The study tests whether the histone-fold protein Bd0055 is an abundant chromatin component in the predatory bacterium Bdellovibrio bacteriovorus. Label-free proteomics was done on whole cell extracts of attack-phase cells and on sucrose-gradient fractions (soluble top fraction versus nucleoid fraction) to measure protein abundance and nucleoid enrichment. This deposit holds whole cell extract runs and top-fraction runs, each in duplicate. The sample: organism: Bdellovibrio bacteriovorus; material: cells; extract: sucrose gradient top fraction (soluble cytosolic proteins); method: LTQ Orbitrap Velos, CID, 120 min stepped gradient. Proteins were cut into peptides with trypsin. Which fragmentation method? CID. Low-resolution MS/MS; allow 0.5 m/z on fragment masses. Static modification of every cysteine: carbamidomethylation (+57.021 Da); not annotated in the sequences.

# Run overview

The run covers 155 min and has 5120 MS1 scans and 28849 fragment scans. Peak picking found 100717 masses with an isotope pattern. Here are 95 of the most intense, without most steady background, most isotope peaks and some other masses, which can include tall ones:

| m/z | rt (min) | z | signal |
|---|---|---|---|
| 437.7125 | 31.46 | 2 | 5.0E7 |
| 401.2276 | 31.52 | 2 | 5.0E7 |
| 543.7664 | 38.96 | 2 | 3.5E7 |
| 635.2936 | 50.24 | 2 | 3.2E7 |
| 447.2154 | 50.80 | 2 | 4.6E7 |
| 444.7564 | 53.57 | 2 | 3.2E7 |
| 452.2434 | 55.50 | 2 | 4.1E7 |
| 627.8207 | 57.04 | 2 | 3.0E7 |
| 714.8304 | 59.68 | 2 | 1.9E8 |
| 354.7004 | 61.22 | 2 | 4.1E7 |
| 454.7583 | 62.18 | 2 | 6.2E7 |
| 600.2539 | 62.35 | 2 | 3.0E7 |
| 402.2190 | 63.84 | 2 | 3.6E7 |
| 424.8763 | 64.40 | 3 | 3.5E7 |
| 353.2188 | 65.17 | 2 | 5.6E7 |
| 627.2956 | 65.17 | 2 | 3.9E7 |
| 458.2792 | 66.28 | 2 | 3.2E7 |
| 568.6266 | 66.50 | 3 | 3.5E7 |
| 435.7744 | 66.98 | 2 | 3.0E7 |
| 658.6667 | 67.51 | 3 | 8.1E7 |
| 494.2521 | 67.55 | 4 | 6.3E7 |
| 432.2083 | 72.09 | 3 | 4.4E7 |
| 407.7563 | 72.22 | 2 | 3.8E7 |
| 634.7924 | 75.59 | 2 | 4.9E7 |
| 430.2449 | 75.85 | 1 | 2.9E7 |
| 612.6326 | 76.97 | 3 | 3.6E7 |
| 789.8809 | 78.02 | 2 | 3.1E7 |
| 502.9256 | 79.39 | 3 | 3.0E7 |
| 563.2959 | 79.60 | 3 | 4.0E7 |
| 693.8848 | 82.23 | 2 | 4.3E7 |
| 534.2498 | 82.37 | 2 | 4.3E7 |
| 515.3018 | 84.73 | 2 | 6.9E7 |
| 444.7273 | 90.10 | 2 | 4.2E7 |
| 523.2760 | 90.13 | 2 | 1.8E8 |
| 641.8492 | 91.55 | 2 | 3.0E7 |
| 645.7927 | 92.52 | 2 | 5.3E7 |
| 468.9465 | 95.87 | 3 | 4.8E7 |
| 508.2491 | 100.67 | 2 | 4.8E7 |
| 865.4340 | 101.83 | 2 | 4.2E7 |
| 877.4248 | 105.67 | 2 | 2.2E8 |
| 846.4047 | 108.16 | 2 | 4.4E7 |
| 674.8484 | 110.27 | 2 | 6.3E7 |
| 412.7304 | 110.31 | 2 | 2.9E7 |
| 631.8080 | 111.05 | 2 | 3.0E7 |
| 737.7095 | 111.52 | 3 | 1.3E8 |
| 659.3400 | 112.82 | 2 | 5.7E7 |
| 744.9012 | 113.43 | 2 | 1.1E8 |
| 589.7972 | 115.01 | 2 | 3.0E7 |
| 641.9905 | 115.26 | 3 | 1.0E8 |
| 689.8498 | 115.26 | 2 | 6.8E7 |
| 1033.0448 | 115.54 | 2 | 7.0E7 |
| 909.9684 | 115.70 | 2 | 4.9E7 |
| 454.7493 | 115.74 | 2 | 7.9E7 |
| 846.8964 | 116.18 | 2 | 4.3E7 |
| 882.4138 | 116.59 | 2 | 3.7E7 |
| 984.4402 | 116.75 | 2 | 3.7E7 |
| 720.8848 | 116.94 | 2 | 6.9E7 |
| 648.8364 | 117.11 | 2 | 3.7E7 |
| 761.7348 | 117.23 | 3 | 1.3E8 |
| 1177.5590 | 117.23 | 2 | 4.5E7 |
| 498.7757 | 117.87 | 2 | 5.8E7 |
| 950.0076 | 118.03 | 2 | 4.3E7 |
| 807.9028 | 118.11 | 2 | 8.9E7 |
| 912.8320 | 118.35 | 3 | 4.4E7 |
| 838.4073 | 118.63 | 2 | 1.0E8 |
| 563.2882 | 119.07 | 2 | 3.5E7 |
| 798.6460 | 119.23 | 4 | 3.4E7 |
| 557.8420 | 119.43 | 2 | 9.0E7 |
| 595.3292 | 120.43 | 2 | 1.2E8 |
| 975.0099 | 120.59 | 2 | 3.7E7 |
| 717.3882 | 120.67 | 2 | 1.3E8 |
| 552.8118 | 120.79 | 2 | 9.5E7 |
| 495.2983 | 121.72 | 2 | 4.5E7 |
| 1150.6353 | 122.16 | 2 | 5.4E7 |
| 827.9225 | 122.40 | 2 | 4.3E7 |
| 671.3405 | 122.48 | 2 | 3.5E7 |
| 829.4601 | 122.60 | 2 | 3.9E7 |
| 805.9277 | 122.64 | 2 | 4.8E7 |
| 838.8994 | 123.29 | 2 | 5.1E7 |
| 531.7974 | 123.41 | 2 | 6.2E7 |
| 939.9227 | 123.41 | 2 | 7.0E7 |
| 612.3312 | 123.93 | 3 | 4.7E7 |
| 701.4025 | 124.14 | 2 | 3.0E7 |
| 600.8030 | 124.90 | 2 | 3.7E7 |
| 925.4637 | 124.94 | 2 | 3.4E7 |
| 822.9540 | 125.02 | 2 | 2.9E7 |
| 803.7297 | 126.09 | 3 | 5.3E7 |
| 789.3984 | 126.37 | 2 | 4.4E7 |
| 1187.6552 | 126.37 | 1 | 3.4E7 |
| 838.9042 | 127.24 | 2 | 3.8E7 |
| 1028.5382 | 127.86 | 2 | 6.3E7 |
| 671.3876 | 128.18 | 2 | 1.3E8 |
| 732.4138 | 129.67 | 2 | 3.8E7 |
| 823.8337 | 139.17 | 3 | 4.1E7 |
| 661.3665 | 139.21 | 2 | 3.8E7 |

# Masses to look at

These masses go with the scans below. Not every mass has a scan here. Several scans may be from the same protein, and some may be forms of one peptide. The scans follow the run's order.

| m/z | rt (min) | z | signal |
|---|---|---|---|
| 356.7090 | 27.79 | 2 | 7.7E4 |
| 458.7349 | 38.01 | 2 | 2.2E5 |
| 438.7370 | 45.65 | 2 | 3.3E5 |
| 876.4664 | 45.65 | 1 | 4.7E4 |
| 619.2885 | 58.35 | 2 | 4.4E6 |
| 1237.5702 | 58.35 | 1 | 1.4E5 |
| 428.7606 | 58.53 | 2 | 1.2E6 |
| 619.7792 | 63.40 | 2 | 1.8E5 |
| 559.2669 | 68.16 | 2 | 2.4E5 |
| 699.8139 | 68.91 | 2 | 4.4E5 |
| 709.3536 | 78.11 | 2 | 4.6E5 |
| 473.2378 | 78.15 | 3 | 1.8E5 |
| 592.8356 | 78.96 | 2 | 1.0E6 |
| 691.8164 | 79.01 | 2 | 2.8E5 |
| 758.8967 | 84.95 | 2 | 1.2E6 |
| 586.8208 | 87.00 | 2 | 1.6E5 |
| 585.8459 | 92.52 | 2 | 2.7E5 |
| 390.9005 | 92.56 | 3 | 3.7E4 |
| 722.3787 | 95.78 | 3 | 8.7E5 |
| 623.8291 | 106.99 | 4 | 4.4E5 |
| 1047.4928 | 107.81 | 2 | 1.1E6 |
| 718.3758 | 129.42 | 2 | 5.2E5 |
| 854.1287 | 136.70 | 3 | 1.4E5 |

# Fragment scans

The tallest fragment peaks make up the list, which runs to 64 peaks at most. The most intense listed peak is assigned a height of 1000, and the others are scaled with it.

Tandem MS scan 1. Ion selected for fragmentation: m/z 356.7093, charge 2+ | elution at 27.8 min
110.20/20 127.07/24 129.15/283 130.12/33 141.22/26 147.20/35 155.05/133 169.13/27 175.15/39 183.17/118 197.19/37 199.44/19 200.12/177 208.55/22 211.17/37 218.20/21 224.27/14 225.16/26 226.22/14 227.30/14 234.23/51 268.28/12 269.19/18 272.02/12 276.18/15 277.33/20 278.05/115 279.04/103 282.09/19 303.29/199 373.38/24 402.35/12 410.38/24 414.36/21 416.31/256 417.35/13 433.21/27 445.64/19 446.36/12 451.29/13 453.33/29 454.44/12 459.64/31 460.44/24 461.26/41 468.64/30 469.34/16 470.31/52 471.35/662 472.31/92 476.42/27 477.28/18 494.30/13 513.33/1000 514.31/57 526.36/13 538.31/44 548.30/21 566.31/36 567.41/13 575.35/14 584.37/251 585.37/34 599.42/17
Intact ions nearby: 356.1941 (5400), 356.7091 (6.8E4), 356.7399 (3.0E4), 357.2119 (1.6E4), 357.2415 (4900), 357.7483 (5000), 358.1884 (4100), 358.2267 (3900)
Candidates:
1) GAAPIQR	0.75
2) other	0.25
Matched peaks: b2 129.15; y1 175.15; b3 200.12; y2 303.29; b5 410.38; y3 416.31; y3 13C 417.35; y4 513.33; y4 13C 514.31; b6 538.31; y5 584.37; y5 13C 585.37

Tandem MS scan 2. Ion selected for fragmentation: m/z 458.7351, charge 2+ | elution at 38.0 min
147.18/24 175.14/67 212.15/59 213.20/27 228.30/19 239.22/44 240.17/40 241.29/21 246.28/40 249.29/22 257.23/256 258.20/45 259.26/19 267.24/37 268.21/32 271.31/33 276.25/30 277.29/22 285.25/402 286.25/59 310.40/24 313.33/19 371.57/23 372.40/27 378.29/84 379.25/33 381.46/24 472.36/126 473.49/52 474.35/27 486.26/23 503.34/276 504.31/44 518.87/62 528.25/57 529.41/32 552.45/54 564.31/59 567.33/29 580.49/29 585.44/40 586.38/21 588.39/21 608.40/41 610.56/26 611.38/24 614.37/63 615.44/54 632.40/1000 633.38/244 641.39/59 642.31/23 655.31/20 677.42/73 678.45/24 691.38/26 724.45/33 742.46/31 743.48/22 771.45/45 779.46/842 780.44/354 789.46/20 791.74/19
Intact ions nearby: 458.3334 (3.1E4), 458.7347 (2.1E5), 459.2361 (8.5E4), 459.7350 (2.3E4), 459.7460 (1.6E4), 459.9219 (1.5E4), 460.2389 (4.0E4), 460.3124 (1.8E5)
Candidates:
1) HFENLTR	0.99
Matched peaks: y1 175.14; a2 257.23; b2-H2O 267.24; y2 276.25; b2 285.25; y4 503.34; y4 13C 504.31; b4 528.25; y5-H2O 614.37; y5 632.40; y5 13C 633.38; b5 641.39; b5 13C 642.31; b6-H2O 724.45; b6 742.46; y6 779.46; y6 13C 780.44

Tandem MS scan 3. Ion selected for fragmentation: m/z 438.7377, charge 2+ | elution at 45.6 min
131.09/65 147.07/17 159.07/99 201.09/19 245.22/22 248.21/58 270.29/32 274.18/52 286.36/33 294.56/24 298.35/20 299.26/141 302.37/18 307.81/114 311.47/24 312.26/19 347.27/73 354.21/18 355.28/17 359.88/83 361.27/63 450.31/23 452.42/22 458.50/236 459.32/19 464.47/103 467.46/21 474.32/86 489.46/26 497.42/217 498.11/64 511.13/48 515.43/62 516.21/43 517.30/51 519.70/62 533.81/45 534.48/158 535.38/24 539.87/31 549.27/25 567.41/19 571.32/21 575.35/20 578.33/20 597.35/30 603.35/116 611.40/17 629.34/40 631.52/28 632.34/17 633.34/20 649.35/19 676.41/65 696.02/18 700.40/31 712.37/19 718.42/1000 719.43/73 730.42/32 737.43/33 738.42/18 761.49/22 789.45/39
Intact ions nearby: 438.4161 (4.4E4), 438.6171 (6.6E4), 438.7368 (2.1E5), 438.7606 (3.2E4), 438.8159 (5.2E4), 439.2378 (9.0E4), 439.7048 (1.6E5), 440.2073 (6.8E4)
Candidates:
1) SADEIITK	0.99
Matched peaks: a2 131.09; y1 147.07; b2 159.07; y2 248.21; b3 274.18; y6²⁺ 359.88; y3 361.27; y4 474.32; y5 603.35; b6 629.34; y6-H2O 700.40; y6 718.42; y6 13C 719.43; b7 730.42; y7 789.45

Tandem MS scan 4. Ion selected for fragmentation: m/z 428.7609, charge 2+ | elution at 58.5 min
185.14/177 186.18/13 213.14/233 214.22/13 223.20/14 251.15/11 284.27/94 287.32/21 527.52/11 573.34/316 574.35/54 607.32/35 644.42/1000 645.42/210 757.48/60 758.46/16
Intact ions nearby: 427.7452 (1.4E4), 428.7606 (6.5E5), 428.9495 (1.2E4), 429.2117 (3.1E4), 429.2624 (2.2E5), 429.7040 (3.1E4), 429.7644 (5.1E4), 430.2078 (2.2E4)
Candidates:
1) VLAPESLK	0.90
Matched peaks: a2 185.14; b2 213.14; b3 284.27; y5²⁺ 287.32; y5 573.34; y5 13C 574.35; y6 644.42; y6 13C 645.42; y7 757.48; y7 13C 758.46

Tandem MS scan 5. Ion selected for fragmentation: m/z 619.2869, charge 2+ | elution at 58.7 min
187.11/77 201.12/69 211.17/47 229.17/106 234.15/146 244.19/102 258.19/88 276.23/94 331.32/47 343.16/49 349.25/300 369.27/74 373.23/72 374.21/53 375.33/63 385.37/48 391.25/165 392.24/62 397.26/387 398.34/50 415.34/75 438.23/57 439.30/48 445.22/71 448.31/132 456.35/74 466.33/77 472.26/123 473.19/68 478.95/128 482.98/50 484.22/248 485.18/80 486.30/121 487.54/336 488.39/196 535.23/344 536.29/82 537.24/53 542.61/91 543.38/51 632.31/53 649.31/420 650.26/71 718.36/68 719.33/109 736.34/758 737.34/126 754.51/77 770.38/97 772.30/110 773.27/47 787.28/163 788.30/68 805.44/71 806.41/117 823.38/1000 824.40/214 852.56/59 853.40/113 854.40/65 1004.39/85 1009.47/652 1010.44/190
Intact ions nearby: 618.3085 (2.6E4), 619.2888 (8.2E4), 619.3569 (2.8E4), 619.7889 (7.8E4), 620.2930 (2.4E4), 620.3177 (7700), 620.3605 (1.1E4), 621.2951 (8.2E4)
Candidates:
1) EVWSSNSVDSK	0.99
Matched peaks: a2 201.12; b2-H2O 211.17; b2 229.17; y2 234.15; y3 349.25; b3-H2O 397.26; b3-H2O 13C 398.34; b3 415.34; y4 448.31; b4-H2O 484.22; b4-H2O 13C 485.18; y5 535.23; y5 13C 536.29; y6-NH3 632.31; y6 649.31; y6 13C 650.26; y7-H2O 718.36; y7-NH3 719.33; y7 736.34; y7 13C 737.34; b7-H2O 772.30; y8-H2O 805.44; y8-NH3 806.41; y8 823.38; y8 13C 824.40; b9 1004.39; y9 1009.47; y9 13C 1010.44

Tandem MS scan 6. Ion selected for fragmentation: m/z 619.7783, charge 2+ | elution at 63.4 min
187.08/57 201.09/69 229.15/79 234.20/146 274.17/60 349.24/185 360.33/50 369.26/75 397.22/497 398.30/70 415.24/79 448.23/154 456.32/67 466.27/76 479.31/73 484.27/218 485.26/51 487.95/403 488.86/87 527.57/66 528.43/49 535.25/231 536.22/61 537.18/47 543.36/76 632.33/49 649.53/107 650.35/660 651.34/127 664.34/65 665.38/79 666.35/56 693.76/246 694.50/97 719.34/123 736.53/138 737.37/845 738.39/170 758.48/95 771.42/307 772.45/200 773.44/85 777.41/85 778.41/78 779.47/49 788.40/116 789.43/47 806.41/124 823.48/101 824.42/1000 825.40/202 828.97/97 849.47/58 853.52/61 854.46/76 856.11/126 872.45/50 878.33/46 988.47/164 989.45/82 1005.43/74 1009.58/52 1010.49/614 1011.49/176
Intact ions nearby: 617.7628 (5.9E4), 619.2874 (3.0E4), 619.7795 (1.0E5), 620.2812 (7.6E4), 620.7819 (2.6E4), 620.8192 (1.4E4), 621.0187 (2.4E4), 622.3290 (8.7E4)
Compared with scan 5, this peptide measures about 0.98 Da heavier. Shared peaks include scan 5's b2, b3, y2, y3, y4 and y5.
Candidates:
1) EVWSSN(+0.98)SVDSK	0.98
Matched peaks: a2 201.09; b2 229.15; y2 234.20; y3 349.24; y7²⁺ 369.26; b3-H2O 397.22; b3-H2O 13C 398.30; b3 415.24; y4 448.23; b4-H2O 484.27; y5 535.25; y5 13C 536.22; y6-H2O 632.33; y6 650.35; y6 13C 651.34; y7-H2O 719.34; y7 737.37; y7 13C 738.39; y8-H2O 806.41; y8 824.42; y8 13C 825.40; b8-H2O 872.45; b9-NH3 988.47; b9-NH3 13C 989.45; b9 1005.43; y9 1010.49; y9 13C 1011.49

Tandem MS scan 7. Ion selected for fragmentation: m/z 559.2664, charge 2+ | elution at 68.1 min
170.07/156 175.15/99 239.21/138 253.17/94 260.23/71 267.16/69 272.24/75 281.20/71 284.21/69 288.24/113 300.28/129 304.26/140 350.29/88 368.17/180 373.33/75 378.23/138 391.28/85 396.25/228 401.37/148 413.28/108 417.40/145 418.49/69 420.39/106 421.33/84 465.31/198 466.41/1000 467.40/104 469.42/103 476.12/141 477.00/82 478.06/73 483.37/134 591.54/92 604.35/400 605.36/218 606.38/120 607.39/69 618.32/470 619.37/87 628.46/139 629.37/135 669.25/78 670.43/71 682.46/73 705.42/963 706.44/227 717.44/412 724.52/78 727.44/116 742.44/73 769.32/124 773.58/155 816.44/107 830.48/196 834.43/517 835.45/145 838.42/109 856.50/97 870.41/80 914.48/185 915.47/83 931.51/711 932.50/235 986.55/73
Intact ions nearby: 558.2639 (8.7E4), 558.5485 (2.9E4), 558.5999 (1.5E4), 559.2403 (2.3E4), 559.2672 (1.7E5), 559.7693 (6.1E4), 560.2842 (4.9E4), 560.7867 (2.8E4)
Candidates:
1) WPESSNLER	0.99
Matched peaks: y1 175.15; b2-NH3 267.16; b2 284.21; y2 304.26; b3 413.28; y3 417.40; y8²⁺ 466.41; y5 618.32; y5 13C 619.37; y6 705.42; y6 13C 706.44; y7-H2O 816.44; y7 834.43; y7 13C 835.45; y8-NH3 914.48; y8-NH3 13C 915.47; y8 931.51; y8 13C 932.50

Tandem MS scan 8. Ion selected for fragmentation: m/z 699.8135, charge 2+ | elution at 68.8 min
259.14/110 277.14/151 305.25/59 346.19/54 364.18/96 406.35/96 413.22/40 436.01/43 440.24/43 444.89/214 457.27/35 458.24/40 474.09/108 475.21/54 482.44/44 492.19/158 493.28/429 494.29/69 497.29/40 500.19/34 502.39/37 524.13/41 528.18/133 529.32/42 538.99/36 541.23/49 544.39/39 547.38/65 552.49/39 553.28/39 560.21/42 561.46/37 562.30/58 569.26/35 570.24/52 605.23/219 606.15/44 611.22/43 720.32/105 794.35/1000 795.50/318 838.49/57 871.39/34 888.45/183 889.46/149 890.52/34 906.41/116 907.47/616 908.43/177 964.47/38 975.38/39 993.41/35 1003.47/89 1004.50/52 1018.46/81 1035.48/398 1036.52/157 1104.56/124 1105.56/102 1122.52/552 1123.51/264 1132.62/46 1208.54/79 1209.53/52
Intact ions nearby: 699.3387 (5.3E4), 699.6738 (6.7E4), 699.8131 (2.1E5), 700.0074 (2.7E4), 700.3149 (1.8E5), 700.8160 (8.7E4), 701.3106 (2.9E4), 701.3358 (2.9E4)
Candidates:
1) M(+15.99)ESQIDWSTSAK	0.99
Matched peaks: b2-H2O 259.14; b2 277.14; y3 305.25; b3-H2O 346.19; b3 364.18; y4 406.35; b4-H2O 474.09; b4 492.19; y5 493.28; y5 13C 494.29; b5 605.23; b5 13C 606.15; b6 720.32; y7 794.35; y7 13C 795.50; b7-H2O 888.45; b7 906.41; y8 907.47; y8 13C 908.43; b8-H2O 975.38; b8 993.41; y9-NH3 1018.46; y9 1035.48; y9 13C 1036.52; y10-H2O 1104.56; y10 1122.52; y10 13C 1123.51

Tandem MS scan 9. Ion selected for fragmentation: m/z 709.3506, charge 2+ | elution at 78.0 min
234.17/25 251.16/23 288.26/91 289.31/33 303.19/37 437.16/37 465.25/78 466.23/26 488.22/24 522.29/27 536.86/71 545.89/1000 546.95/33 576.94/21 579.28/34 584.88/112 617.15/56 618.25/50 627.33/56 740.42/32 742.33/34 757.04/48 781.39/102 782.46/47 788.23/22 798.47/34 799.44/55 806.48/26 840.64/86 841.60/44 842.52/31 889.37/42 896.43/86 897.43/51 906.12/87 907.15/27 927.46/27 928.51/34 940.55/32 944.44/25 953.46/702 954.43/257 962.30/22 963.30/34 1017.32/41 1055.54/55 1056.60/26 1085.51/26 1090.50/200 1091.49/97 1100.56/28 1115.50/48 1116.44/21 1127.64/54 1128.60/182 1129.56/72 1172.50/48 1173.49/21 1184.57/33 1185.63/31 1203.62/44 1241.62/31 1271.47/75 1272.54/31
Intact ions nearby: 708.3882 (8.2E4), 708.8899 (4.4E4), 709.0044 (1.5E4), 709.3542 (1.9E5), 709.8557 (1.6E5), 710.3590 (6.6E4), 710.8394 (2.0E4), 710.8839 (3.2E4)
Candidates:
1) DVIHGDTTFEGVK	0.99
Matched peaks: y3 303.19; a4 437.16; b4 465.25; b4 13C 466.23; b5 522.29; y10²⁺ 545.89; y5 579.28; y7 781.39; y7 13C 782.46; y8 896.43; y8 13C 897.43; y9 953.46; y9 13C 954.43; y10 1090.50; y10 13C 1091.49; b10 1115.50; b10 13C 1116.44; b11 1172.50; b11 13C 1173.49; y11 1203.62

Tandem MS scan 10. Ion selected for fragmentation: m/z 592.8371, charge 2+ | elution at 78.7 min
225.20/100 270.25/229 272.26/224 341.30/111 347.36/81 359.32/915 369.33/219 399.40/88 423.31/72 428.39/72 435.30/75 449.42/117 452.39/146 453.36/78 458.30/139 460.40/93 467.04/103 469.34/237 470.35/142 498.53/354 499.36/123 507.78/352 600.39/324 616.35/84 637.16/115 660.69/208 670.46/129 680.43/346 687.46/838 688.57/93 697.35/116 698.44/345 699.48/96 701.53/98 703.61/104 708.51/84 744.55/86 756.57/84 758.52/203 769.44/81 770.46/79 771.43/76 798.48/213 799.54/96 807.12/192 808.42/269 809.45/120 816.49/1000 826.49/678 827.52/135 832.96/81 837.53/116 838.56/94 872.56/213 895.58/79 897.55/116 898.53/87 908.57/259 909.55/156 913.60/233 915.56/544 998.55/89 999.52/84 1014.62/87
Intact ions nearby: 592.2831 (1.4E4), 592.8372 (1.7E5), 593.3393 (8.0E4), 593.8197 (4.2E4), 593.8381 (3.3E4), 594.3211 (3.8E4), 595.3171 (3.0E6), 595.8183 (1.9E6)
Candidates:
1) GIVVESIQSPR	0.99
Matched peaks: b3 270.25; y2 272.26; a4 or y3-H2O 341.30; y3 359.32; b4 369.33; y8²⁺ 458.30; y4-H2O 469.34; y9²⁺ 507.78; y5 600.39; y6-NH3 or a7 670.46; b7-H2O 680.43; y6 687.46; y6 13C 688.57; b7 698.44; b7 13C 699.48; y7 816.49; b8 826.49; b8 13C 827.52; b9-H2O 895.58; y8-H2O 897.55; b9 913.60; y8 915.56; y9 1014.62

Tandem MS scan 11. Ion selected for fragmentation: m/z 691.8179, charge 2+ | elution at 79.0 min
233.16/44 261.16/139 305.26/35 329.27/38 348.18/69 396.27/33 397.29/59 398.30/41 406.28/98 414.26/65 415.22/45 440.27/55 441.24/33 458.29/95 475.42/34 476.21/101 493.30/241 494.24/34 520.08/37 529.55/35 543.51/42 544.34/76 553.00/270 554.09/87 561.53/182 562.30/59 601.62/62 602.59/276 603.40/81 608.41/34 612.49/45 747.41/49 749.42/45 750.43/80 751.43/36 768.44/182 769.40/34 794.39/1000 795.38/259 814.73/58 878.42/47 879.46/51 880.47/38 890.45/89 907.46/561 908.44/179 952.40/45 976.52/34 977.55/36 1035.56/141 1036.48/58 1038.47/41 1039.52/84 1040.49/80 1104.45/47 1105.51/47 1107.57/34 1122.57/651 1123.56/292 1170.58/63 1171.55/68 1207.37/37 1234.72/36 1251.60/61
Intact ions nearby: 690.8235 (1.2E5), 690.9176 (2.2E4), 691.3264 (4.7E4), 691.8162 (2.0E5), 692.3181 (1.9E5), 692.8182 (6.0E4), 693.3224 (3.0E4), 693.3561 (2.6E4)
Relative to scan 8, the neutral mass is about 15.99 Da lighter. Recurring here: scan 8's y3, y4, y5, y7, y8, y9 and y10. Shifted by that mass: scan 8's b2 to 261.16, b3 to 348.18, b4 to 476.21, b7 to 890.45, b8 to 977.55.
Candidates:
1) MESQIDWSTSAK	0.99
Matched peaks: a2 233.16; b2 261.16; y3 305.26; b3 348.18; y4 406.28; b4-H2O 458.29; b4 476.21; y5 493.30; y5 13C 494.24; y10-H2O²⁺ 553.00; y7 794.39; y7 13C 795.38; b7 890.45; y8 907.46; y8 13C 908.44; b8 977.55; y9 1035.56; y9 13C 1036.48; y10-NH3 1105.51; y10 1122.57; y10 13C 1123.56; y11 1251.60

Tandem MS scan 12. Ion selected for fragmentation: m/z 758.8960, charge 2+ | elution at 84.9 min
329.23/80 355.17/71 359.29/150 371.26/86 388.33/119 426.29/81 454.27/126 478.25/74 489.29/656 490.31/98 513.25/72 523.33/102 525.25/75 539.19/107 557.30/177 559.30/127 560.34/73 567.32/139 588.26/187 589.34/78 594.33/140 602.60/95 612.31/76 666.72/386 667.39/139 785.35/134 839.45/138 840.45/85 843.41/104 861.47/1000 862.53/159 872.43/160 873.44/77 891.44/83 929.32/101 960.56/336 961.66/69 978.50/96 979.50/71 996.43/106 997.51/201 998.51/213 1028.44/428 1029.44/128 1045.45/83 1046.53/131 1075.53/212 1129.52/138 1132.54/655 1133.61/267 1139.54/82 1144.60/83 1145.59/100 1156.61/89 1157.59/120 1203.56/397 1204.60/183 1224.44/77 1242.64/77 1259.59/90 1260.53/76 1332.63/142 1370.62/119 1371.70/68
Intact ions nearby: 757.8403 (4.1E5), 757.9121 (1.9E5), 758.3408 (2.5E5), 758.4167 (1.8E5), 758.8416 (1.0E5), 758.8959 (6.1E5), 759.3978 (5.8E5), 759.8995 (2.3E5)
Candidates:
1) AIEAGDVESGVTLQK	0.99
Matched peaks: y3-NH3 371.26; y3 388.33; y4 489.29; y4 13C 490.31; b6-H2O 539.19; b6 557.30; y5 588.26; y5 13C 589.34; y13²⁺ 666.72; b8 785.35; y8-H2O 843.41; y8 861.47; y8 13C 862.53; b9 872.43; b9 13C 873.44; b10 929.32; y9 960.56; y9 13C 961.66; b11 1028.44; b11 13C 1029.44; y10 1075.53; b12 1129.52; y11 1132.54; y11 13C 1133.61; y12 1203.56; y12 13C 1204.60; b13-H2O 1224.44; b13 1242.64; y13 1332.63; b14 1370.62; b14 13C 1371.70

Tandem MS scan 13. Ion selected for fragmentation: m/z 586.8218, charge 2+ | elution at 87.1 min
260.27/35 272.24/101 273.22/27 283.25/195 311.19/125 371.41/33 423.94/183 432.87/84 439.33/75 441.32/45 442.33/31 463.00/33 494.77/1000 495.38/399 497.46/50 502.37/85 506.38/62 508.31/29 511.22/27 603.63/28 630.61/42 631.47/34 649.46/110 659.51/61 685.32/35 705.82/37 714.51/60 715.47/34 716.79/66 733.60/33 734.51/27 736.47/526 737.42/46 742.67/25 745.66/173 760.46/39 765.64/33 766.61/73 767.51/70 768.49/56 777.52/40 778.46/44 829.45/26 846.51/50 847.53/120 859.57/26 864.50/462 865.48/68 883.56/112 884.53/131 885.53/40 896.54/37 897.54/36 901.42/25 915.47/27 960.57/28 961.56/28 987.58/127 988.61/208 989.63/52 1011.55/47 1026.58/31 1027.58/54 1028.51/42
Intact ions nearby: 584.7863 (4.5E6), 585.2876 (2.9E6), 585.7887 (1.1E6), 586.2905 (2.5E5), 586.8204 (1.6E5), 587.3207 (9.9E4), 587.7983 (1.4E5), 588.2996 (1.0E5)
Candidates:
1) ANPLM(+15.99)LQEIK	0.95
Matched peaks: y2 260.27; b3 283.25; y8²⁺ 494.77; y6-NH3 760.46; y6 777.52; b8-NH3 896.54; y8 987.58; b9 1026.58

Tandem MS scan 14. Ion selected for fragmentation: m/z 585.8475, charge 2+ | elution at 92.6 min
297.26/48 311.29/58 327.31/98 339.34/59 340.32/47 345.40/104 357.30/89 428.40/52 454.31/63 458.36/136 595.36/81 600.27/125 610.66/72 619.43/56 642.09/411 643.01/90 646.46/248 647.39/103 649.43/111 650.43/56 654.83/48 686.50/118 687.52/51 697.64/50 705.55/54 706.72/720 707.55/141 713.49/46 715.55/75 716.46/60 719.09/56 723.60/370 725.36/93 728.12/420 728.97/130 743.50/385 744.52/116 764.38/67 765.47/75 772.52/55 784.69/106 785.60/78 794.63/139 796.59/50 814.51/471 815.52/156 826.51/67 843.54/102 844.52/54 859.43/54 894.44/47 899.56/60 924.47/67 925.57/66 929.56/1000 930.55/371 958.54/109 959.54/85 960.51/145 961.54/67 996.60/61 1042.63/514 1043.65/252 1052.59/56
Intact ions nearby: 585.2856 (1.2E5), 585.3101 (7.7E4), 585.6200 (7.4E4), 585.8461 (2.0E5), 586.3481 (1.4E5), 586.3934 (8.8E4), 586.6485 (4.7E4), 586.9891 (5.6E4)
Candidates:
1) KLDAGDIIGIR	0.99
Matched peaks: y3-H2O 327.31; b3-H2O 339.34; y3 345.40; b3 357.30; b4 428.40; y4 458.36; b6 600.27; y6 686.50; y6 13C 687.52; b7 713.49; y7 743.50; y7 13C 744.52; y8-H2O 796.59; y8 814.51; y8 13C 815.52; b8 826.51; y9 929.56; y9 13C 930.55; b10 996.60; y10 1042.63; y10 13C 1043.65

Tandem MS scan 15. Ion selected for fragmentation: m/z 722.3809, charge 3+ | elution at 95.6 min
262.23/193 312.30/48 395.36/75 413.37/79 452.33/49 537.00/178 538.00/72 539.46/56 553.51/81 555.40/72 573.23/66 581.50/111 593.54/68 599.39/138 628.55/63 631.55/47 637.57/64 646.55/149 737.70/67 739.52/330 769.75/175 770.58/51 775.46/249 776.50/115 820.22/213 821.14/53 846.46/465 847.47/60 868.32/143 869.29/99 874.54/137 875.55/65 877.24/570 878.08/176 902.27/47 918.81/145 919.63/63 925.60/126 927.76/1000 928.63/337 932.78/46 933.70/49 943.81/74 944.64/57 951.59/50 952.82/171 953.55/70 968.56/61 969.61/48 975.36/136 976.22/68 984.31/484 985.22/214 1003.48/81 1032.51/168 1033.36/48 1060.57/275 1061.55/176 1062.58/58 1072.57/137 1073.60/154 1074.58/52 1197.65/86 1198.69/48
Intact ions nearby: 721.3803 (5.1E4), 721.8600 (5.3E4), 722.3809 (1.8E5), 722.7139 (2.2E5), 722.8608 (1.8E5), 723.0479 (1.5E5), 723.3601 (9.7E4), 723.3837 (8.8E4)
Candidates:
1) TPLTNTLQVHGEVTPLSDSR	0.99
Matched peaks: y2 262.23; b3 312.30; b4-H2O 395.36; b4 413.37; b10²⁺ 553.51; y11²⁺ 599.39; b6 628.55; b12²⁺ 646.55; y14²⁺ 769.75; y7 775.46; y7 13C 776.50; y15²⁺ 820.22; y8 874.54; y8 13C 875.55; y16²⁺ 877.24; y17²⁺ 927.76; b9-NH3 951.59; b18²⁺ 952.82; b9 968.56; b9 13C 969.61; y18²⁺ 984.31; y9 1003.48; y19²⁺ 1032.51; y10 1060.57; y10 13C 1061.55; y11 1197.65; y11 13C 1198.69

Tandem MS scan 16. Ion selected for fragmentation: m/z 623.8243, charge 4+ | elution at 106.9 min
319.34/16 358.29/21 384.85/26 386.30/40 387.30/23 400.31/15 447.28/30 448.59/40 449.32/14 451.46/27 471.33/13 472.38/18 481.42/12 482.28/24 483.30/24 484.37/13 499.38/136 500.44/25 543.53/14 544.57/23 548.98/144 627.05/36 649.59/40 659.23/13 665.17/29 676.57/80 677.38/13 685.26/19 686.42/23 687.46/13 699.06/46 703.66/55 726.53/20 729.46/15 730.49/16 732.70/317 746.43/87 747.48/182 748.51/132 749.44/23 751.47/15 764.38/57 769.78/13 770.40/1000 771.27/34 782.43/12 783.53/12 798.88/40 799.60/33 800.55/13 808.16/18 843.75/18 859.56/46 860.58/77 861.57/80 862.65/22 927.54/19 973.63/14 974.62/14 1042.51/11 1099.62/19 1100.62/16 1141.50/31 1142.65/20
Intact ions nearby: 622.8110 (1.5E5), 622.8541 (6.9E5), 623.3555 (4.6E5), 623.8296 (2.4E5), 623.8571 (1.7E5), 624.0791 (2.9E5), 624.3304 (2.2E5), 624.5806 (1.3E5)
Candidates:
1) ALLSDEHFEVVGVVTQPDRPAGR	0.90
Matched peaks: y7²⁺ 384.85; b5-H2O 482.28; y9²⁺ 499.38; y10²⁺ 548.98; y12²⁺ 627.05; b12²⁺ 649.59; y13²⁺ 676.57; b13²⁺ 699.06; y20³⁺ 732.70; y21³⁺ 770.40; b15²⁺ 798.88; b10 1141.50; b10 13C 1142.65

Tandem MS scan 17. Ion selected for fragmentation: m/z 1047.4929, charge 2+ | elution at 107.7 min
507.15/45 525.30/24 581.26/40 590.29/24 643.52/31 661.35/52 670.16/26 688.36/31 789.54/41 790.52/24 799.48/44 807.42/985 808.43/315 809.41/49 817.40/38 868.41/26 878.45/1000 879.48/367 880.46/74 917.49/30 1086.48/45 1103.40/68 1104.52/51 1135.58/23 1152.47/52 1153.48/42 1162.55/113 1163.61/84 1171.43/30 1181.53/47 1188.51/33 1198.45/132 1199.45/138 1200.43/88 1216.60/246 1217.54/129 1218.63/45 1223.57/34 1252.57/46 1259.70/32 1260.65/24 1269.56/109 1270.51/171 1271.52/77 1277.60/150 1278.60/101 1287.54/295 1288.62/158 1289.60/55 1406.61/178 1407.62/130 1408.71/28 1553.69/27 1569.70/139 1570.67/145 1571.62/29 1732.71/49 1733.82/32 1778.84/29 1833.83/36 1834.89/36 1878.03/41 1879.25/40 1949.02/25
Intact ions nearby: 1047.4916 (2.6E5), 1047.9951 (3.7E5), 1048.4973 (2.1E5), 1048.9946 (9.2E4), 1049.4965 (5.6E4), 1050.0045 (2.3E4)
Candidates:
1) M(+15.99)ITYYEDNGIAPETYVAK	0.99
Matched peaks: b4-H2O 507.15; b4 525.30; y5 581.26; b5-H2O 670.16; b5 688.36; y7 807.42; y7 13C 808.43; b6 817.40; y8 878.45; y8 13C 879.48; y16²⁺ 917.49; b9-NH3 1086.48; b9 1103.40; b9 13C 1104.52; y11 1162.55; y11 13C 1163.61; a10 1188.51; b10-H2O 1198.45; b10-NH3 1199.45; b10-NH3 13C 1200.43; b10 1216.60; b10 13C 1217.54; b11-H2O 1269.56; b11-NH3 1270.51; b11-NH3 13C 1271.52; y12 1277.60; y12 13C 1278.60; b11 1287.54; b11 13C 1288.62; y13 1406.61; y13 13C 1407.62; y14 1569.70; y14 13C 1570.67; y15 1732.71; y15 13C 1733.82; y16 1833.83; y16 13C 1834.89

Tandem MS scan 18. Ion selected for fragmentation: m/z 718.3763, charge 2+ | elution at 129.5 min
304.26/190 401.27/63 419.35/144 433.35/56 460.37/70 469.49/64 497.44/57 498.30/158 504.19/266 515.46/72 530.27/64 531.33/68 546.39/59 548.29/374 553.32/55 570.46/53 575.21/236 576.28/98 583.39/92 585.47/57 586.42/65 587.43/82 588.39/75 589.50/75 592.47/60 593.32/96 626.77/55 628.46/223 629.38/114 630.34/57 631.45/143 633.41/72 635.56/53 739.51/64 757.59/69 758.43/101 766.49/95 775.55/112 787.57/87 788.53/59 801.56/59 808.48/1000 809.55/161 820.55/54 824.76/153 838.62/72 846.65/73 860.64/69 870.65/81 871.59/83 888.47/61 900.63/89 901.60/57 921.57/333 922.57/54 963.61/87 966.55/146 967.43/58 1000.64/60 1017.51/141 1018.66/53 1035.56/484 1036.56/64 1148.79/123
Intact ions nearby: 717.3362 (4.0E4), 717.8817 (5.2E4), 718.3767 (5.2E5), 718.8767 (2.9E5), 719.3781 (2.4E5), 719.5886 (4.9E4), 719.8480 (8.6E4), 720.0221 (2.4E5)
Candidates:
1) SSLLNLFLEDER	0.99
Matched peaks: y2 304.26; y3 419.35; b5-H2O 497.44; b5-NH3 498.30; b5 515.46; y4-H2O 530.27; y4-NH3 531.33; y4 548.29; y9²⁺ 575.21; b6 628.46; b6 13C 629.38; y10²⁺ 631.45; b7-H2O 757.59; b7-NH3 758.43; b7 775.55; y6 808.48; y6 13C 809.55; a8 860.64; b8-H2O 870.65; b8-NH3 871.59; b8 888.47; y7 921.57; y7 13C 922.57; b9-NH3 1000.64; b9 or y8-H2O 1017.51; y8 1035.56; y8 13C 1036.56; y9 1148.79

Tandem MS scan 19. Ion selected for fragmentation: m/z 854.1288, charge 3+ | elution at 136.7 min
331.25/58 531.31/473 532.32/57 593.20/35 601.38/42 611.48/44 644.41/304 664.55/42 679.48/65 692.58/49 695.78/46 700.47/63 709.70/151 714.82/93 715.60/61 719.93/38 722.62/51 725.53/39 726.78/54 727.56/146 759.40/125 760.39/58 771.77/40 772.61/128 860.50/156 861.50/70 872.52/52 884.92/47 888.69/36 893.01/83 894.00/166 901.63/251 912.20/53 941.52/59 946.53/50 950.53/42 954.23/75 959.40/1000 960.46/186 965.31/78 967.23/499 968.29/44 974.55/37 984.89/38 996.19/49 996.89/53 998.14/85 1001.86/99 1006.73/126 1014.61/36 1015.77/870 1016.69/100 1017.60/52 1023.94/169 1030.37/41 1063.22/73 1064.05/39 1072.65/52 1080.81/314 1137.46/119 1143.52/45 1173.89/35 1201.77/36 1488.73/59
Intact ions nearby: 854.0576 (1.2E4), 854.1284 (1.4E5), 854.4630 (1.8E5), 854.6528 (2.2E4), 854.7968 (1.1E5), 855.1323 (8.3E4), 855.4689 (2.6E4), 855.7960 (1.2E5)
Candidates:
1) SSLLNLFLEDERAIVTDIPGTTR	0.99
Matched peaks: y5 531.31; y5 13C 532.32; y6 644.41; b12-H2O²⁺ 700.47; b12²⁺ 709.70; y13²⁺ 714.82; y7 759.40; y7 13C 760.39; y14²⁺ 772.61; y8 860.50; y8 13C 861.50; b16²⁺ 901.63; y9-H2O 941.52; y9 or b17²⁺ 959.40; y17²⁺ 967.23; b18-H2O²⁺ 1006.73; y18-H2O²⁺ 1014.61; b18²⁺ 1015.77; b9 1017.60; y18²⁺ 1023.94; y10 1072.65; y19²⁺ 1080.81; y20²⁺ 1137.46; b13 1488.73

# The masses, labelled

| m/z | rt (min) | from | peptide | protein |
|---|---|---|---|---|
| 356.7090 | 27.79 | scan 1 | GAAPIQR (uncertain) | fmt, if the peptide is right |
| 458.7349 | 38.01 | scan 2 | HFENLTR | mnmE |
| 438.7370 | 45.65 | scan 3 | SADEIITK | Sco1/SenC family protein (Q6MID8) |
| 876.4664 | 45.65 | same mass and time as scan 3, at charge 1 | SADEIITK | Sco1/SenC family protein (Q6MID8) |
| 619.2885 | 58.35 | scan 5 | EVWSSNSVDSK | LysM domain-containing protein (Q6MRL4) |
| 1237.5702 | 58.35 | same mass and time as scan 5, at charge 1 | EVWSSNSVDSK | LysM domain-containing protein (Q6MRL4) |
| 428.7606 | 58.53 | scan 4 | VLAPESLK | fmt |
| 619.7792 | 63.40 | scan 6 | EVWSSN(+0.98)SVDSK | LysM domain-containing protein (Q6MRL4) |
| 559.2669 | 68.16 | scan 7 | WPESSNLER | DOMON-like domain-containing protein (Q6MKA7) |
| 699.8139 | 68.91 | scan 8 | M(+15.99)ESQIDWSTSAK | fmt |
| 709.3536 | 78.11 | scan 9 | DVIHGDTTFEGVK | mnmE |
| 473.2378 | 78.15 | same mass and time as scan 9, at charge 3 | DVIHGDTTFEGVK | mnmE |
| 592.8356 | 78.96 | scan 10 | GIVVESIQSPR | Sco1/SenC family protein (Q6MID8) |
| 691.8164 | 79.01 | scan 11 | MESQIDWSTSAK | fmt |
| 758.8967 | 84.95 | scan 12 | AIEAGDVESGVTLQK | fmt |
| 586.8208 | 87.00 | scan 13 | ANPLM(+15.99)LQEIK | fmt |
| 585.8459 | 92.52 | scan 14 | KLDAGDIIGIR | fmt |
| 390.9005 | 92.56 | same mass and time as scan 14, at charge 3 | KLDAGDIIGIR | fmt |
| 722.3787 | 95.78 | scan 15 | TPLTNTLQVHGEVTPLSDSR | DOMON-like domain-containing protein (Q6MKA7) |
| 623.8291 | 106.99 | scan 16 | ALLSDEHFEVVGVVTQPDRPAGR | fmt |
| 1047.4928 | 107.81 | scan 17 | M(+15.99)ITYYEDNGIAPETYVAK | LysM domain-containing protein (Q6MRL4) |
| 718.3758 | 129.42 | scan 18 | SSLLNLFLEDER | mnmE |
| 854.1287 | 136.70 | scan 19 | SSLLNLFLEDERAIVTDIPGTTR | mnmE |

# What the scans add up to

- Scans 2, 9, 18 and 19: 4 peptides of tRNA modification GTPase MnmE (mnmE, Q6MGL5). These scans cover residues 240-275 and 417-423 of its 479 residues.
- Scans 3 and 10: 2 peptides of Sco1/SenC family protein (Bd3223, Q6MID8). These scans cover residues 191-209 of its 214 residues.
- Scans 4, 8, 11, 12, 13, 14 and 16: 6 peptides of Methionyl-tRNA formyltransferase (fmt, Q6MJL7). These scans cover residues 21-43, 63-80, 128-142, 146-156 and 212-223 of its 318 residues. Scan 1 may belong here too.
- Scans 5, 6 and 17: 2 peptides of LysM domain-containing protein (Bd0063, Q6MRL4). These scans cover residues 250-267 and 288-298 of its 459 residues.
- Scans 7 and 15: 2 peptides of DOMON-like domain-containing protein (Bd2499, Q6MKA7). These scans cover residues 10-29 and 45-53 of its 177 residues.